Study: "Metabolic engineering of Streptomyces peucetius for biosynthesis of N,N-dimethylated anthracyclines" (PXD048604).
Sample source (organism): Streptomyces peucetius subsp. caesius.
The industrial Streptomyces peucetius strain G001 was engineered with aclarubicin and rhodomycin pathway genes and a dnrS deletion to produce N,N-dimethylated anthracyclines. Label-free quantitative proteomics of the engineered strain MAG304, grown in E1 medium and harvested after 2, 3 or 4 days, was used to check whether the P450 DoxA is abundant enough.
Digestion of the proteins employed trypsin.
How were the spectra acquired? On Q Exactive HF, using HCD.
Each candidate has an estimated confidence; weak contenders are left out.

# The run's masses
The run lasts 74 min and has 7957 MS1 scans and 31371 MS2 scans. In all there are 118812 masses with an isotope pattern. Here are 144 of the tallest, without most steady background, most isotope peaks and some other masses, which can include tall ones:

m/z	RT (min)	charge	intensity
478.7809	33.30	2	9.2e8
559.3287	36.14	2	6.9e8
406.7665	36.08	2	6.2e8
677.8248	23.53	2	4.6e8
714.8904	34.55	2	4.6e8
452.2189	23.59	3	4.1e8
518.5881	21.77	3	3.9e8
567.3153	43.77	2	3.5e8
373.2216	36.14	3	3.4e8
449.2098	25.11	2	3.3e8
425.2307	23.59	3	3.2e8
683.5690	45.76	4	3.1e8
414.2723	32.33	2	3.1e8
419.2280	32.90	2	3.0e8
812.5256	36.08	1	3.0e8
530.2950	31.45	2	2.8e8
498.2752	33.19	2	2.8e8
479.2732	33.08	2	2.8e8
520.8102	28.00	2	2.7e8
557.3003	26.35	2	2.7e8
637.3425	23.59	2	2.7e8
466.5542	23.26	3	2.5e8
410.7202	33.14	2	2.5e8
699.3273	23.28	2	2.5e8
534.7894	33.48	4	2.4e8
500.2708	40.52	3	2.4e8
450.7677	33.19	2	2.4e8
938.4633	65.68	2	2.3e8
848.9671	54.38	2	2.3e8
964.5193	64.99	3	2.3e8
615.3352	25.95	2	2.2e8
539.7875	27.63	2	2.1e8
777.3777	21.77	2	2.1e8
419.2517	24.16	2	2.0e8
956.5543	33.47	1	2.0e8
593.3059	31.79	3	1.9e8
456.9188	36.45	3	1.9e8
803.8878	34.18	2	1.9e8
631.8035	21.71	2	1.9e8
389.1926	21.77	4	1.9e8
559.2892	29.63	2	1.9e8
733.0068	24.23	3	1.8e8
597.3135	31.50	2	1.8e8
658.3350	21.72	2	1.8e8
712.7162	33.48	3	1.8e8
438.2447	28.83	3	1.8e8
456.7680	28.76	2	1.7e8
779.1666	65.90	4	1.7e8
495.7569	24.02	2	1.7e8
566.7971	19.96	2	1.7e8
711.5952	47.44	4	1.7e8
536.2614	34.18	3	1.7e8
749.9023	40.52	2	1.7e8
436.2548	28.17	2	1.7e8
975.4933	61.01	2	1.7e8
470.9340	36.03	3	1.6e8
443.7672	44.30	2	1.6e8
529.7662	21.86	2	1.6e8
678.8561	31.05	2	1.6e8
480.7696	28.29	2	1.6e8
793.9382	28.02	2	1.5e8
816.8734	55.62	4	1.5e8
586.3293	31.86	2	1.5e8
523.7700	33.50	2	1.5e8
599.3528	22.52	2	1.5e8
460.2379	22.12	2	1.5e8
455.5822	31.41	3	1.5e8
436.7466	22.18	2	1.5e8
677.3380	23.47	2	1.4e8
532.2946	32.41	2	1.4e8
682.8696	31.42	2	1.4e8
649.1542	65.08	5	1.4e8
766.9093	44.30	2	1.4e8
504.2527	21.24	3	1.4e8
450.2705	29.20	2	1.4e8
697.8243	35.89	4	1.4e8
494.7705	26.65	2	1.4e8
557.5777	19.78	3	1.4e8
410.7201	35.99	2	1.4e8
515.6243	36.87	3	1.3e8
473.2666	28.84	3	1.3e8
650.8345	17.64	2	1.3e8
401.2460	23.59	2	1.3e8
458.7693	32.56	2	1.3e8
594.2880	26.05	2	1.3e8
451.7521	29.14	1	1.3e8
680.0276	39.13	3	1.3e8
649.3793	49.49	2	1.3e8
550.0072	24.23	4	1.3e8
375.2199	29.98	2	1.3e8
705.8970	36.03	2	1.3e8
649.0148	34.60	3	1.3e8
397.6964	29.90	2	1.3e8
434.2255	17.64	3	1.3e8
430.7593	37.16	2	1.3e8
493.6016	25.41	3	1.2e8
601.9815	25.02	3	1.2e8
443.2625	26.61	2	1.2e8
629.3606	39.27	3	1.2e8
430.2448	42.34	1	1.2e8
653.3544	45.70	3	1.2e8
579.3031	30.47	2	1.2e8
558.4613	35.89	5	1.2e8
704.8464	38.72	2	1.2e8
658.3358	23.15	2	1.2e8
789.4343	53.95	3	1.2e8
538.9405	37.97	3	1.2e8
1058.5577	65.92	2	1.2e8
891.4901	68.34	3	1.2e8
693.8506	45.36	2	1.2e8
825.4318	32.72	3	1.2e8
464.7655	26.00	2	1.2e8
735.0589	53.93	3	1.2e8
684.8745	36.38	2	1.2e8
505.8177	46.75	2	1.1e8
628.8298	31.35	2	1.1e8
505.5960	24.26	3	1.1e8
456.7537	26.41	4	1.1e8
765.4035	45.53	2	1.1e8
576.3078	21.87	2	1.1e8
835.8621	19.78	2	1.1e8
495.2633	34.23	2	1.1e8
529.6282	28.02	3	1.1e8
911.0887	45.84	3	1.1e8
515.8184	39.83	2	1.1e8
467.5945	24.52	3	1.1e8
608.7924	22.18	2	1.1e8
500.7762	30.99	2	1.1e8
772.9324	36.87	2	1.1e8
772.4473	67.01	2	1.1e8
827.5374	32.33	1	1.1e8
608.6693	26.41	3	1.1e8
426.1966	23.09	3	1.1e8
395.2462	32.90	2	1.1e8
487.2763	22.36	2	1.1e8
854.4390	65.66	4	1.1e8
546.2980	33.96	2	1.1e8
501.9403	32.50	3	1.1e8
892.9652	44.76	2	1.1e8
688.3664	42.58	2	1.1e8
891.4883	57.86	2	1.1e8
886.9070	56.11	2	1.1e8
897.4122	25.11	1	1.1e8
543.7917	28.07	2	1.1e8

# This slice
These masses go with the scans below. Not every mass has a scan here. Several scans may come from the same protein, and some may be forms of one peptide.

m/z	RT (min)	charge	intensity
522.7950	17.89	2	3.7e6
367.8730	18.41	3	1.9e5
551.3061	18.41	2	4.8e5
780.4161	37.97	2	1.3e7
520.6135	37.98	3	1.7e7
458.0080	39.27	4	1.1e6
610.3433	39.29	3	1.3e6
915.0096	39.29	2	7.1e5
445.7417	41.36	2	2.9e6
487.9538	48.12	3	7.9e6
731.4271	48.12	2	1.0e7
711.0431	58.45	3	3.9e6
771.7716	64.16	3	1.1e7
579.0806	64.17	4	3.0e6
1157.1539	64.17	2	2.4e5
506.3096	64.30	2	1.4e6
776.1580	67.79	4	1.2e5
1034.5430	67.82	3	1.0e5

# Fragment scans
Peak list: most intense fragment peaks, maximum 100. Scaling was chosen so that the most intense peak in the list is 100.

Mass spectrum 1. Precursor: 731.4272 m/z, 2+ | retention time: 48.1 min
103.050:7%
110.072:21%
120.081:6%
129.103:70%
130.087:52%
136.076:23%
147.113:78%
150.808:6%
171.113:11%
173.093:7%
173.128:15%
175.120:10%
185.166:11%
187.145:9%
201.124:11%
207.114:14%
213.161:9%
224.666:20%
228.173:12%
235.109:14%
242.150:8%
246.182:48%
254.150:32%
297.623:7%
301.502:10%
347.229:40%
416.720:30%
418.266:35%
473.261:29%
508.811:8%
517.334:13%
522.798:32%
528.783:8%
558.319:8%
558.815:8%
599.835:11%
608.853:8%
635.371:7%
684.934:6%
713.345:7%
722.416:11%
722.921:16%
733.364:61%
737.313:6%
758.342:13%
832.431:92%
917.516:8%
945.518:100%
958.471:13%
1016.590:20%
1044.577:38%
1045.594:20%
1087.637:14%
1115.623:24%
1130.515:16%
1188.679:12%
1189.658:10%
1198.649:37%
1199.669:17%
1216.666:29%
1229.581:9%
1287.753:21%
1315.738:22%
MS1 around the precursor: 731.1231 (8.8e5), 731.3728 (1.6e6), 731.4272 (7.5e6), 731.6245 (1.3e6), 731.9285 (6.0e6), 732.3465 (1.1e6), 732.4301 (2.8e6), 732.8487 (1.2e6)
Peak assignments:
129.103 y1-H2O
130.087 y1-NH3
136.076 imm Y
147.113 y1
171.113 internal GI
173.093 internal AT
173.128 internal TV-CO
185.166 internal VI-CO
201.124 internal TV
207.114 internal YA-CO
213.161 internal VI
228.173 y2-H2O
235.109 internal YA
242.150 internal AGI
246.182 y2
347.229 y3
416.720 b8++
418.266 y4
473.261 b9++
517.334 y5
522.798 b10++
558.319 b11++
558.815 b11++ iso1
599.835 b12-H2O++
722.416 parent-H2O++
722.921 parent-H2O++ iso1
733.364 b7
832.431 b8
917.516 a9
945.518 b9
1016.590 a10
1044.577 b10
1115.623 b11
1188.679 a12
1216.666 b12
1287.753 a13
1315.738 b13
Sequence: RYAGIGDVIVATVK
Probability correct: 99%
Protein: Large ribosomal subunit protein uL14 (rplN, A0ABY6IA51)

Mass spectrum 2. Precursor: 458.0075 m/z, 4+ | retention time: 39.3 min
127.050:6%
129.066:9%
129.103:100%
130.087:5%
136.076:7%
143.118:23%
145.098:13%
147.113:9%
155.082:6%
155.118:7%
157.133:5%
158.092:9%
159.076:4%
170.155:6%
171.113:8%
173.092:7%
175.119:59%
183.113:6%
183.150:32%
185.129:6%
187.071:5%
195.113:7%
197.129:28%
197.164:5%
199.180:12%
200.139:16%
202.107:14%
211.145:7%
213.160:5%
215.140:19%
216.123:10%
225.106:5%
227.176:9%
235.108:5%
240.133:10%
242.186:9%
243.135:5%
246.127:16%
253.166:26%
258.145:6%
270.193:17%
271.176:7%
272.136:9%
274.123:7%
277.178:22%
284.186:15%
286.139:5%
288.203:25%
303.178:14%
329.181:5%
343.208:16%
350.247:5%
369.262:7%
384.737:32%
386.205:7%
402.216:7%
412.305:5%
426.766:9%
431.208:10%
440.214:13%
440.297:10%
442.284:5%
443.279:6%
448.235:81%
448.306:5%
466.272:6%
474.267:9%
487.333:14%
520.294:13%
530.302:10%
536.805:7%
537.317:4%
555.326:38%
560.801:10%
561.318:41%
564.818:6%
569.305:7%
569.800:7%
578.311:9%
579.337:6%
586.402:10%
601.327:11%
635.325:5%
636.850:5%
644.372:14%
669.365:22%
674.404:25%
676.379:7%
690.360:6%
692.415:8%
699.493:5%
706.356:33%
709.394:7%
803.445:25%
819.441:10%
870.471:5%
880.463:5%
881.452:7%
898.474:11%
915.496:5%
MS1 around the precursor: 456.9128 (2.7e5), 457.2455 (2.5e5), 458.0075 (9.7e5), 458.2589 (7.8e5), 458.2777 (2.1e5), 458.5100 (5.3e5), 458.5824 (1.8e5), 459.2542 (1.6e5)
Peak assignments:
158.092 y1-NH3
175.119 y1
253.166 b2-NH3
270.193 b2
271.176 y2-NH3
286.139 internal VAD
288.203 y2
329.181 internal AKE
369.262 b3
386.205 internal GAKE
412.305 a4
431.208 y3-NH3
440.297 b4
448.235 y3
466.272 y7++
530.302 y9++
537.317 b5-H2O
555.326 b5
561.318 y4
569.305 b11-H2O++
569.800 b11-NH3++
578.311 b11++
669.365 b6
674.404 y5
803.445 y6
819.441 b15-NH3++
880.463 b9-H2O
881.452 b9-NH3
898.474 b9
Sequence: LRVADNTGAKEILC[+57.0215]IR
Probability correct: 99%
Protein: Large ribosomal subunit protein uL14 (rplN, A0ABY6IA51)

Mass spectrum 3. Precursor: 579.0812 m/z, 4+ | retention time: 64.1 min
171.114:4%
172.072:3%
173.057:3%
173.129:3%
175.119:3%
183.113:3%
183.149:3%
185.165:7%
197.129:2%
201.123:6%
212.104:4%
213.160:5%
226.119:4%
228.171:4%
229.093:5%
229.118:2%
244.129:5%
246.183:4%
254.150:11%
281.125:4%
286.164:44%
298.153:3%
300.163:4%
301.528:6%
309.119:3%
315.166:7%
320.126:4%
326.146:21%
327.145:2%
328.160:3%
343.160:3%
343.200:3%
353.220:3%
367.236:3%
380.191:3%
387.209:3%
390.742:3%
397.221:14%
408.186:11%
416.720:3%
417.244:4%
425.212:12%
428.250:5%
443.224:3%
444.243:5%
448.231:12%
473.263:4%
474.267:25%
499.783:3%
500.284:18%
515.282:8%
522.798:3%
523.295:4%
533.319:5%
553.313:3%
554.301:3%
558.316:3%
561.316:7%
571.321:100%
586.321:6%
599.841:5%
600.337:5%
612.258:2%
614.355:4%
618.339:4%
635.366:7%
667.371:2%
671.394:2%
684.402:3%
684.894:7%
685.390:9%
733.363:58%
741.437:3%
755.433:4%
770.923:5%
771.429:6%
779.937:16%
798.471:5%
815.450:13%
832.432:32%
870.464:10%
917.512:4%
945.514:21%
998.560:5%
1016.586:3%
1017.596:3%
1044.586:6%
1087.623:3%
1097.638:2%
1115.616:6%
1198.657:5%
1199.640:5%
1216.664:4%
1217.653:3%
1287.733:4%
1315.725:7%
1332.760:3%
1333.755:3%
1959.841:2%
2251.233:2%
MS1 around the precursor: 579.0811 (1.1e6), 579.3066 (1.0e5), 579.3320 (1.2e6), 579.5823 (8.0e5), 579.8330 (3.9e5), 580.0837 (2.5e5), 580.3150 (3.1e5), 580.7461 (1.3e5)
Relative to scan 1, this peptide measures about 851.46 Da heavier. Shared peaks include scan 1's b9++, b10, b10++, b11, b11++, b12, b13 and y2. Moved by the same mass: that scan's y1 to 998.560 (y10 here).
Peak assignments:
171.114 internal GI
172.072 internal GN
173.057 internal GD
173.129 internal TV-CO
183.113 internal TV-H2O
185.165 internal VI-CO
201.123 internal TV
212.104 internal PGG
213.160 internal VI
228.171 y2-H2O
229.093 internal GGN
244.129 internal KD
246.183 y2
286.164 y6++
315.166 internal KDA
326.146 internal PGGN
328.160 internal GGNV
343.160 internal GIGD
343.200 y3-NH3
416.720 b8++
417.244 y4
425.212 internal PGGNV
428.250 internal KDAI
444.243 internal TVKD
448.231 b4
473.263 b9++
474.267 y5
499.783 y10++
522.798 b10++
523.295 b10++ iso1
533.319 a5
554.301 y6-NH3
558.316 b11++
561.316 b5
571.321 y6
599.841 y12++
600.337 b6-H2O
618.339 b6
635.366 y13++
667.371 y7-NH3
684.402 y7
684.894 y14++
685.390 y14++ iso1
733.363 b7
741.437 y15++
755.433 y8
770.923 b15-H2O++
771.429 b15-NH3++
779.937 b15++
815.450 b16++
832.432 b8
870.464 y9
945.514 b9
998.560 y10
1016.586 a10
1017.596 a10 iso1
1044.586 b10
1087.623 a11
1097.638 y11
1115.616 b11
1198.657 y12
1199.640 b12-NH3
1216.664 b12
1315.725 b13
Sequence: RYAGIGDVIVATVKDAIPGGNVK
Probability correct: 99%
Protein: Large ribosomal subunit protein uL14 (rplN, A0ABY6IA51)

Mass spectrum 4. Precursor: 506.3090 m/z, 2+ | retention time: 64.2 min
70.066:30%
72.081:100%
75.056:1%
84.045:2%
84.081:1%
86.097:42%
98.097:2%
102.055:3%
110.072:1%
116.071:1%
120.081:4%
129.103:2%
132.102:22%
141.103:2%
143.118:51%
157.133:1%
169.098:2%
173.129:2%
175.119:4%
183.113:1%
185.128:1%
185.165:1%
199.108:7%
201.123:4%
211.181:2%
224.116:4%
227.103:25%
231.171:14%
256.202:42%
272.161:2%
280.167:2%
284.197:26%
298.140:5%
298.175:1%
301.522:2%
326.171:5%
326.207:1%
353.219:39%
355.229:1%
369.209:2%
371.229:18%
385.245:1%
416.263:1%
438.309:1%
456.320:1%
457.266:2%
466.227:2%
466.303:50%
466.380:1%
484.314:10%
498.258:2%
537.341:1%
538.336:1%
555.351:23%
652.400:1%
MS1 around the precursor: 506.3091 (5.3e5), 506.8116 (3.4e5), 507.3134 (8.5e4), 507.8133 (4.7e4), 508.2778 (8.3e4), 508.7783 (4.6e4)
Peak assignments:
70.066 imm P
72.081 imm V
84.045 imm E-H2O
86.097 imm L/I
102.055 imm E
132.102 y1
141.103 internal AP-CO
143.118 a1
157.133 internal LA-CO
169.098 internal AP
173.129 internal IS-CO
183.113 internal IS-H2O
185.128 internal LA
199.108 internal PE-CO
201.123 internal IS
227.103 internal PE
231.171 y2
256.202 a2
272.161 internal SLA
284.197 b2
298.140 internal APE
326.171 internal PEV
353.219 b3-H2O
371.229 b3
385.245 internal ISLA
456.320 a4
457.266 y4
466.303 b4-H2O
484.314 b4
537.341 b5-H2O
555.351 b5
652.400 b6
Sequence: [+57.0215]-IISLAPEVL
Probability correct: 70%
Protein: Large ribosomal subunit protein uL14 (rplN, A0ABY6IA51), if the peptide is right

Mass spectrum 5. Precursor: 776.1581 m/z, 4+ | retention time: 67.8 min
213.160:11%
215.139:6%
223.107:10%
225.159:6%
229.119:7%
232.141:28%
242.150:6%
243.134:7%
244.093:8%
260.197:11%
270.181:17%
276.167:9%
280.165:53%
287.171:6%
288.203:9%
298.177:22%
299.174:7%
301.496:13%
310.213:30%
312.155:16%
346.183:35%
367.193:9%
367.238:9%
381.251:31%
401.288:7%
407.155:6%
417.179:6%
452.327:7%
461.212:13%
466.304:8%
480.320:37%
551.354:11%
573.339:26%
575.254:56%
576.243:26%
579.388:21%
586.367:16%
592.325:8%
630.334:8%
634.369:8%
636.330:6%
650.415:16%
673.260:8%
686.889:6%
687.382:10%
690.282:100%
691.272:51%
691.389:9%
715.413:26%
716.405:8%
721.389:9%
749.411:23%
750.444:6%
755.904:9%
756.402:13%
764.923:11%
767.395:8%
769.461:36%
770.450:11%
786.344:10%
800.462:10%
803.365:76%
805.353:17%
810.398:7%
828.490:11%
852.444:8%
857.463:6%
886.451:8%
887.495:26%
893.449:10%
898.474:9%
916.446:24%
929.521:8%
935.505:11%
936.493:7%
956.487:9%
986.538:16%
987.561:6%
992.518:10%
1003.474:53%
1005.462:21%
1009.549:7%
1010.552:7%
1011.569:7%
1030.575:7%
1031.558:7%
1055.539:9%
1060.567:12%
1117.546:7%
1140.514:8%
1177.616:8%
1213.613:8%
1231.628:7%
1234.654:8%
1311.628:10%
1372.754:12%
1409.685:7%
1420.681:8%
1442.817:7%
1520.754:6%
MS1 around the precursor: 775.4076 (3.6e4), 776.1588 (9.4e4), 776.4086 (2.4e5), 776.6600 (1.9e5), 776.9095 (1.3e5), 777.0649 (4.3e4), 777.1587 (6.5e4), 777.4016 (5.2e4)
Peak assignments:
232.141 y2
242.150 internal AVA
270.181 b3
280.165 internal SPI-H2O
298.177 internal SPI
299.174 internal NLA
310.213 internal PLV
346.183 y3
367.238 b4
381.251 internal GLPL
452.327 a5
461.212 y4
480.320 b5
551.354 internal PLVAVA
575.254 y5
579.388 b6
650.415 b7
673.260 y6-NH3
690.282 y6
756.402 b16-NH3++
764.923 b16++
786.344 y7-NH3
803.365 y7
916.446 y8
936.493 b19-NH3++
1003.474 y9
1213.613 y11
1311.628 y25++
Sequence: VGLPLVAVATNLAHDGLC[+57.0215]SPISILDNDNGR
Probability correct: 99%

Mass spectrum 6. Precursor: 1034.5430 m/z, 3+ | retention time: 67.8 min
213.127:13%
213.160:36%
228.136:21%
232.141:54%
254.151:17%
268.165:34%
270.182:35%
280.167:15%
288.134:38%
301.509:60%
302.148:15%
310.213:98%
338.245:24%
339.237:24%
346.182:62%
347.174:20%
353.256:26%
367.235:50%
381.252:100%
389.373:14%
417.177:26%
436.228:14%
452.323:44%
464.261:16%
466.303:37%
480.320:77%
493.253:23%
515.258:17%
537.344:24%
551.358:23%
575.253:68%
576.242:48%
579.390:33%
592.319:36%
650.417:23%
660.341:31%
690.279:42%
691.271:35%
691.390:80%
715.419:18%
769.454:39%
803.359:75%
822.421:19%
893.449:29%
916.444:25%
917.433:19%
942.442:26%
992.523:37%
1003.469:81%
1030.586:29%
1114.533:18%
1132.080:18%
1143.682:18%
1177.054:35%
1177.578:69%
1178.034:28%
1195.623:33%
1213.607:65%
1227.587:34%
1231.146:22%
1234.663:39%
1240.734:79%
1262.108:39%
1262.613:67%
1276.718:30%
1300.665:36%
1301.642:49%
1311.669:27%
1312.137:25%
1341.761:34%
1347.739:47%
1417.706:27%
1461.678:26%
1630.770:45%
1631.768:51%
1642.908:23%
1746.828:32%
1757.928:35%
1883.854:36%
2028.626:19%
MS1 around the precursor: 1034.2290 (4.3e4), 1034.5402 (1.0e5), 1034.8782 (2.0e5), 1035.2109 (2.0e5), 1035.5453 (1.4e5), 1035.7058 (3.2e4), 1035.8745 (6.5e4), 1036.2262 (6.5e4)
The same neutral mass as scan 5, at another charge and at about the same time. Shared peaks include scan 5's y2, y3, y5, y6, y7, y8, y9 and y11.
Peak assignments:
232.141 y2
268.165 internal GLP
270.182 b3
288.134 y5++
310.213 internal PLV
339.237 a4
346.182 y3
367.235 b4
381.252 internal GLPL
436.228 internal NLAH
452.323 a5
480.320 b5
575.253 y5
579.390 b6
650.417 b7
690.279 y6
803.359 y7
916.444 y8
1003.469 y9
1177.054 y22++
1195.623 y11-H2O
1213.607 y11
1262.108 y24++
1262.613 y24++ iso1
1300.665 y12
1311.669 y25++
1630.770 y15
1631.768 y15 iso1
Sequence: VGLPLVAVATNLAHDGLC[+57.0215]SPISILDNDNGR
Probability correct: 99%

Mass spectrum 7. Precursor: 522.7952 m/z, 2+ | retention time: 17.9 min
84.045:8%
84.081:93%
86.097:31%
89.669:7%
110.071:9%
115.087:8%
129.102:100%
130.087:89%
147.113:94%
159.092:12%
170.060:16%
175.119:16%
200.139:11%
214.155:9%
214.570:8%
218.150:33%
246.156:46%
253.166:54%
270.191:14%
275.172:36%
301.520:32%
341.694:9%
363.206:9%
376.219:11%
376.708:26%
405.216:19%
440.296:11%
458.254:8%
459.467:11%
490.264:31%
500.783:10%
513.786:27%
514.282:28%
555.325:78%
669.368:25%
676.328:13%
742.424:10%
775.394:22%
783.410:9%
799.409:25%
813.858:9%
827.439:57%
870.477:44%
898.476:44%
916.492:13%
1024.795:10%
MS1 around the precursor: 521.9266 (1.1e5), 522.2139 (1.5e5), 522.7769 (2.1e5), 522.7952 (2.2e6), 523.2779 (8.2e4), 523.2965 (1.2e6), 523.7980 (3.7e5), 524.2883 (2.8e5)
Against scan 2, this peptide measures about 784.43 Da lighter. Shared peaks include that scan's b2, b4, b5, b6 and b9.
Peak assignments:
84.081 imm K-NH3
86.097 imm L/I
129.102 y1-H2O
130.087 y1-NH3
147.113 y1
200.139 y2-H2O
218.150 y2
253.166 b2-NH3
270.191 b2
275.172 y3
376.219 y4
376.708 b7-H2O++
405.216 b8-H2O++
440.296 b4
490.264 y5
513.786 parent-H2O++
514.282 parent-NH3++
555.325 b5
669.368 b6
676.328 y7
775.394 y8
827.439 b8
870.477 a9
898.476 b9
Sequence: LRVADNTGAK
Probability correct: 99%
Protein: Large ribosomal subunit protein uL14 (rplN, A0ABY6IA51)

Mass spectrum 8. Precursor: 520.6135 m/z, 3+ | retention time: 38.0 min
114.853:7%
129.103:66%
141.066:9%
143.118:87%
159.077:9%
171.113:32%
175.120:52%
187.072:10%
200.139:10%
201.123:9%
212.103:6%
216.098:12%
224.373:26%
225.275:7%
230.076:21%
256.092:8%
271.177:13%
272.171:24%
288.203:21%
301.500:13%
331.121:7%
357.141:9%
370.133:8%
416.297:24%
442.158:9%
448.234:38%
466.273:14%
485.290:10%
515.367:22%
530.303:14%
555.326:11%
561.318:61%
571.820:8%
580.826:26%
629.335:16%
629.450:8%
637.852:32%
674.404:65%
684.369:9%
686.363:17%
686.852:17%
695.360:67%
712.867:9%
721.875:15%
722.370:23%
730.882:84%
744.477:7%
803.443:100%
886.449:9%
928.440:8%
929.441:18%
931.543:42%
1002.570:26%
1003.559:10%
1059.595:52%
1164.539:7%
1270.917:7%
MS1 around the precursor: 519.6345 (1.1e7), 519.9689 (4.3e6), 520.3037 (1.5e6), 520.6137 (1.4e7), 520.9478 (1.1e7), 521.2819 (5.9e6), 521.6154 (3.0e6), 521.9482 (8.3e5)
Against scan 2, this peptide measures about 269.18 Da lighter. Recurring here: that scan's y1, y2, y3, y4, y5, y6, y7++ and y9++. Moved by the same mass: that scan's b4 to 171.113 (b2 here).
Peak assignments:
141.066 internal TG-H2O
143.118 a2
159.077 internal TG
171.113 b2
175.120 y1
187.072 internal AD
200.139 internal AK
216.098 internal NT
230.076 internal DN
271.177 y2-NH3
288.203 y2
448.234 y3
466.273 y7++
530.303 y9++
561.318 y4
571.820 y10-H2O++
580.826 y10++
629.335 y11-NH3++
637.852 y11++
674.404 y5
686.363 y12-H2O++
686.852 y12-NH3++
695.360 y12++
721.875 y13-H2O++
722.370 y13-NH3++
730.882 y13++
803.443 y6
931.543 y7
1002.570 y8
1059.595 y9
Sequence: VADNTGAKEILC[+57.0215]IR
Probability correct: 99%
Protein: Large ribosomal subunit protein uL14 (rplN, A0ABY6IA51)
Apparently also in the isolation window: VRDLAEEDLVKIR (3+, m/z 519.30): y3 416.297, y4 515.367, b5 555.326, b6 684.369, b8 928.440

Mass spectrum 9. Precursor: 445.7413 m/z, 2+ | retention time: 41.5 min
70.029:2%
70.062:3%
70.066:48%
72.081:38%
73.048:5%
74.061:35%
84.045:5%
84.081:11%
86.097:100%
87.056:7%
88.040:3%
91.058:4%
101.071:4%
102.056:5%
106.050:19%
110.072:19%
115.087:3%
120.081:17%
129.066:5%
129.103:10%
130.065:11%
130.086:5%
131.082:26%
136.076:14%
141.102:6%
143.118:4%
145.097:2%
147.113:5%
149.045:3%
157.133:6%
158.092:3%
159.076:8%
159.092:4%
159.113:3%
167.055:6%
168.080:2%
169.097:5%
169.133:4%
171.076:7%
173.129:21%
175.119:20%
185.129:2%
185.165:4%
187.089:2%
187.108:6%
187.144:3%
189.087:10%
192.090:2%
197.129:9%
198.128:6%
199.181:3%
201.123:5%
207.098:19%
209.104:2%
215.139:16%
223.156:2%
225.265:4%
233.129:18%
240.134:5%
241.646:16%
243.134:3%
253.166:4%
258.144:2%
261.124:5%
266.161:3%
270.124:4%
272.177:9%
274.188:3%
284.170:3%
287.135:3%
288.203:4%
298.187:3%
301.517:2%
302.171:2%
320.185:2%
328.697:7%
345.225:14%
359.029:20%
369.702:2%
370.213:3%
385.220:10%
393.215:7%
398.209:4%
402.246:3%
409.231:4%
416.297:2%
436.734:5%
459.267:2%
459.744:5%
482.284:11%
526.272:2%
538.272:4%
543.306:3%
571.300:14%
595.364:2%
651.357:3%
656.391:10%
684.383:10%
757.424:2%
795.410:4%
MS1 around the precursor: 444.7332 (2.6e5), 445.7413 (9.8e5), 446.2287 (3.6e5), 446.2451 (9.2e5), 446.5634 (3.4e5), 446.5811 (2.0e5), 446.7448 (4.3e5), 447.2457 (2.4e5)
Peak assignments:
74.061 imm T
86.097 imm L/I
88.040 y1-H2O
106.050 y1
159.092 imm W
189.087 y2-H2O
207.098 y2
253.166 b2-NH3
302.171 y3-H2O
320.185 y3
385.220 b3
393.215 b6++
436.734 parent-H2O++
543.306 a4
571.300 b4
656.391 a5
684.383 b5
Sequence: LRDWLTS
Probability correct: 70%
Protein: Succinyl-diaminopimelate desuccinylase (dapE, A0ABY6IBW5), if the peptide is right

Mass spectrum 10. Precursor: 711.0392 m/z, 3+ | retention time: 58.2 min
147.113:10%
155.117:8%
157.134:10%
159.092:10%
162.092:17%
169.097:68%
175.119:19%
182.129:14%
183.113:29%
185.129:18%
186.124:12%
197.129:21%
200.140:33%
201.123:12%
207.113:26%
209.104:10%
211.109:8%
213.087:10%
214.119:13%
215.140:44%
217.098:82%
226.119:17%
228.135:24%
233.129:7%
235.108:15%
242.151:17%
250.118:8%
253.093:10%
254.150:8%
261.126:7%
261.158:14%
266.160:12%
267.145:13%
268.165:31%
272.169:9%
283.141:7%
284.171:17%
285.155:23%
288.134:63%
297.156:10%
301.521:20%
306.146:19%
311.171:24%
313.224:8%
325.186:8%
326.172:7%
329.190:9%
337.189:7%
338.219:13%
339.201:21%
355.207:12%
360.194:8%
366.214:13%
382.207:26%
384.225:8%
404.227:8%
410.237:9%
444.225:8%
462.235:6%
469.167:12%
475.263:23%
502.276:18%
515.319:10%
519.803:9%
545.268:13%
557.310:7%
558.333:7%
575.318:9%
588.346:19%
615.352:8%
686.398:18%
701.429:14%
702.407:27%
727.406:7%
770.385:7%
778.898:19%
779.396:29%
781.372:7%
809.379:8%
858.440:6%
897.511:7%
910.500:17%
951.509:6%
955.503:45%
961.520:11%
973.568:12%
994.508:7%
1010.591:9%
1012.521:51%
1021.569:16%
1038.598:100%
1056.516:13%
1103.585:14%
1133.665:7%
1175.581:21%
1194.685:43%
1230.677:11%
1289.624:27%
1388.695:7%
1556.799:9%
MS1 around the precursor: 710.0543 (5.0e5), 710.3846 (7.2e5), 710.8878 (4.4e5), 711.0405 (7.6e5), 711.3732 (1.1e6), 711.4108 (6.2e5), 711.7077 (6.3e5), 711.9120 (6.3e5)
Peak assignments:
147.113 y1
207.113 a2
217.098 b2-H2O
235.108 b2
242.151 internal ALG
254.150 internal GVP
266.160 y2-H2O
267.145 y2-NH3
268.165 internal VPA
284.171 y2
285.155 internal AVN
288.134 b3-H2O
306.146 b3
325.186 internal GVPA
355.207 y3
382.207 internal PAVN
502.276 y4
545.268 internal PAVNY
557.310 b6-H2O
575.318 b6
615.352 y5
686.398 y6
770.385 y15-NH3++
778.898 y15++
779.396 y15++ iso1
858.440 y8
955.503 y9
994.508 y10-H2O
1012.521 y10
1175.581 y11
1289.624 y12
1388.695 y13
1556.799 y15
Sequence: FSALGVPAVNYGPGDALFAHK
Probability correct: 99%
Protein: Succinyl-diaminopimelate desuccinylase (dapE, A0ABY6IBW5)

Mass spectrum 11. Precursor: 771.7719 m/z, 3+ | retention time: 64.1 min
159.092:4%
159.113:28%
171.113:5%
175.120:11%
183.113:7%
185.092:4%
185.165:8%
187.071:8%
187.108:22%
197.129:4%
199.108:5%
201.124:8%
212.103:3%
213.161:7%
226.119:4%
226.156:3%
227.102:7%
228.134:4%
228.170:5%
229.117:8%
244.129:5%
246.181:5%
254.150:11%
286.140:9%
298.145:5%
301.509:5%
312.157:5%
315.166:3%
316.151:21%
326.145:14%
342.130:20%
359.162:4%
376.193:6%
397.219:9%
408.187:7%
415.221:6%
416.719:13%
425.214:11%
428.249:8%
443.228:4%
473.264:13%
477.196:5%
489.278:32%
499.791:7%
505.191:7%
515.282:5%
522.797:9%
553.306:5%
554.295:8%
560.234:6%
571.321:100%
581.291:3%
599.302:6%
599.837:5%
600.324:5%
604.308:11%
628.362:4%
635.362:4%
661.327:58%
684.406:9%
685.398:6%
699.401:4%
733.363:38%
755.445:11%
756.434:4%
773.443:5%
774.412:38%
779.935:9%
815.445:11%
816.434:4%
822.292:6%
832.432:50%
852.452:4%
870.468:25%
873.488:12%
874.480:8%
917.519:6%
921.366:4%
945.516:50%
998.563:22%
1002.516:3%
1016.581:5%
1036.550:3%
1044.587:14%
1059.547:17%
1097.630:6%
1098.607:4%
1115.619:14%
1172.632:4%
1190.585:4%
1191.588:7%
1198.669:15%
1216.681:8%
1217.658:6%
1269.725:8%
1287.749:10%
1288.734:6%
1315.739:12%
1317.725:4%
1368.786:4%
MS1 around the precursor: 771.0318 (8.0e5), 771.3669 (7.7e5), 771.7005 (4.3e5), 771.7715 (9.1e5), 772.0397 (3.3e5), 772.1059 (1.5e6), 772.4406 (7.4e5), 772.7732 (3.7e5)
Same neutral mass as scan 3, in a different charge state and at about the same time. Recurring here: that scan's y8, y9, y10, y10++, y11, y12, y12++ and y13++.
Peak assignments:
171.113 internal GI
183.113 internal TV-H2O
185.165 internal VI-CO
187.071 internal DA
201.124 internal TV
212.103 internal PGG
213.161 internal VI
228.134 internal GIG
228.170 y2-H2O
244.129 internal KD
246.181 y2
286.140 internal IGD
315.166 internal KDA
326.145 internal PGGN
416.719 b8++
425.214 internal PGGNV
428.249 internal KDAI
473.264 b9++
499.791 y10++
522.797 b10++
554.295 y6-NH3
571.321 y6
599.837 y12++
600.324 b6-H2O
635.362 y13++
684.406 y7
733.363 b7
755.445 y8
779.935 b15++
815.445 b16++
832.432 b8
852.452 y9-H2O
870.468 y9
917.519 a9
945.516 b9
998.563 y10
1044.587 b10
1097.630 y11
1098.607 b11-NH3
1115.619 b11
1198.669 y12
1216.681 b12
1269.725 y13
1287.749 a13
1315.739 b13
1368.786 y14
Sequence: RYAGIGDVIVATVKDAIPGGNVK
Probability correct: 99%
Protein: Large ribosomal subunit protein uL14 (rplN, A0ABY6IA51)

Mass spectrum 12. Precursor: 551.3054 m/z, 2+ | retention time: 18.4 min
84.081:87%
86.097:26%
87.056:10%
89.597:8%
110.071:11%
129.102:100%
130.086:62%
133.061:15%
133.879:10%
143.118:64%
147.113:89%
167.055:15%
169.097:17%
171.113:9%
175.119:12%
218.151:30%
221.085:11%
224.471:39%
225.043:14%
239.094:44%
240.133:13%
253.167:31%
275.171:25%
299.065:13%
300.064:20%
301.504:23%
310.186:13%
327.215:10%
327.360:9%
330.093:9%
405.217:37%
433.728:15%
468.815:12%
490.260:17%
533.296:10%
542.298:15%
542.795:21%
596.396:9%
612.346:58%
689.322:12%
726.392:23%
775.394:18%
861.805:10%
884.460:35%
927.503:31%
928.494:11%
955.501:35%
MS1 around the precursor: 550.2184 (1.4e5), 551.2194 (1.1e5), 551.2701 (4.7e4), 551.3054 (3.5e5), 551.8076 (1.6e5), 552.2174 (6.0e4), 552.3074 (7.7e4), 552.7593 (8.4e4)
Compared with scan 7, the neutral mass is about 57.02 Da heavier. The peaks in common include that scan's y1, y2, y3, y5 and y8. Moved by the same mass: scan 7's b2 to 327.215, b5 to 612.346, b6 to 726.392, b8 to 884.460, b9 to 955.501.
Peak assignments:
84.081 imm K-NH3
86.097 imm L/I
87.056 imm N
129.102 y1-H2O
130.086 y1-NH3
143.118 a1
147.113 y1
171.113 b1
218.151 y2
275.171 y3
310.186 b2-NH3
327.215 b2
405.217 b7-H2O++
433.728 b8-H2O++
490.260 y5
542.298 parent-H2O++
542.795 parent-NH3++
612.346 b5
726.392 b6
775.394 y8
884.460 b8
927.503 a9
955.501 b9
Sequence: [+57.0215]-LRVADNTGAK
Probability correct: 90%
Protein: Large ribosomal subunit protein uL14 (rplN, A0ABY6IA51)

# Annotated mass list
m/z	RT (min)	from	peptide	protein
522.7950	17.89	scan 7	LRVADNTGAK	rplN
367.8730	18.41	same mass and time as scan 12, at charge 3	[+57.0215]-LRVADNTGAK	rplN
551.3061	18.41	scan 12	[+57.0215]-LRVADNTGAK	rplN
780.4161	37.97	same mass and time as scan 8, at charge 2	VADNTGAKEILC[+57.0215]IR	rplN
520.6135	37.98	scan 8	VADNTGAKEILC[+57.0215]IR	rplN
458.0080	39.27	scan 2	LRVADNTGAKEILC[+57.0215]IR	rplN
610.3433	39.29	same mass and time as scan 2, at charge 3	LRVADNTGAKEILC[+57.0215]IR	rplN
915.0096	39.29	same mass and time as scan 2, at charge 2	LRVADNTGAKEILC[+57.0215]IR	rplN
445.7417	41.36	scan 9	LRDWLTS (uncertain)	dapE, if the peptide is right
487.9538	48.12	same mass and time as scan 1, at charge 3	RYAGIGDVIVATVK	rplN
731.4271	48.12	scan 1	RYAGIGDVIVATVK	rplN
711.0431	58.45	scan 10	FSALGVPAVNYGPGDALFAHK	dapE
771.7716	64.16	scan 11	RYAGIGDVIVATVKDAIPGGNVK	rplN
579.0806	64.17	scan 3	RYAGIGDVIVATVKDAIPGGNVK	rplN
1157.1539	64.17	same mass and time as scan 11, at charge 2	RYAGIGDVIVATVKDAIPGGNVK	rplN
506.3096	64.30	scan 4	[+57.0215]-IISLAPEVL (uncertain)	rplN, if the peptide is right
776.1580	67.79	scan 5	VGLPLVAVATNLAHDGLC[+57.0215]SPISILDNDNGR	-
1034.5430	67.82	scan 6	VGLPLVAVATNLAHDGLC[+57.0215]SPISILDNDNGR	-

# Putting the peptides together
- Scans 1, 2, 3, 7, 8, 11 and 12: 5 peptides of Large ribosomal subunit protein uL14 (rplN, A0ABY6IA51). These scans cover residues 8-23 and 31-53 of its 122 residues. Scan 4 may belong here too.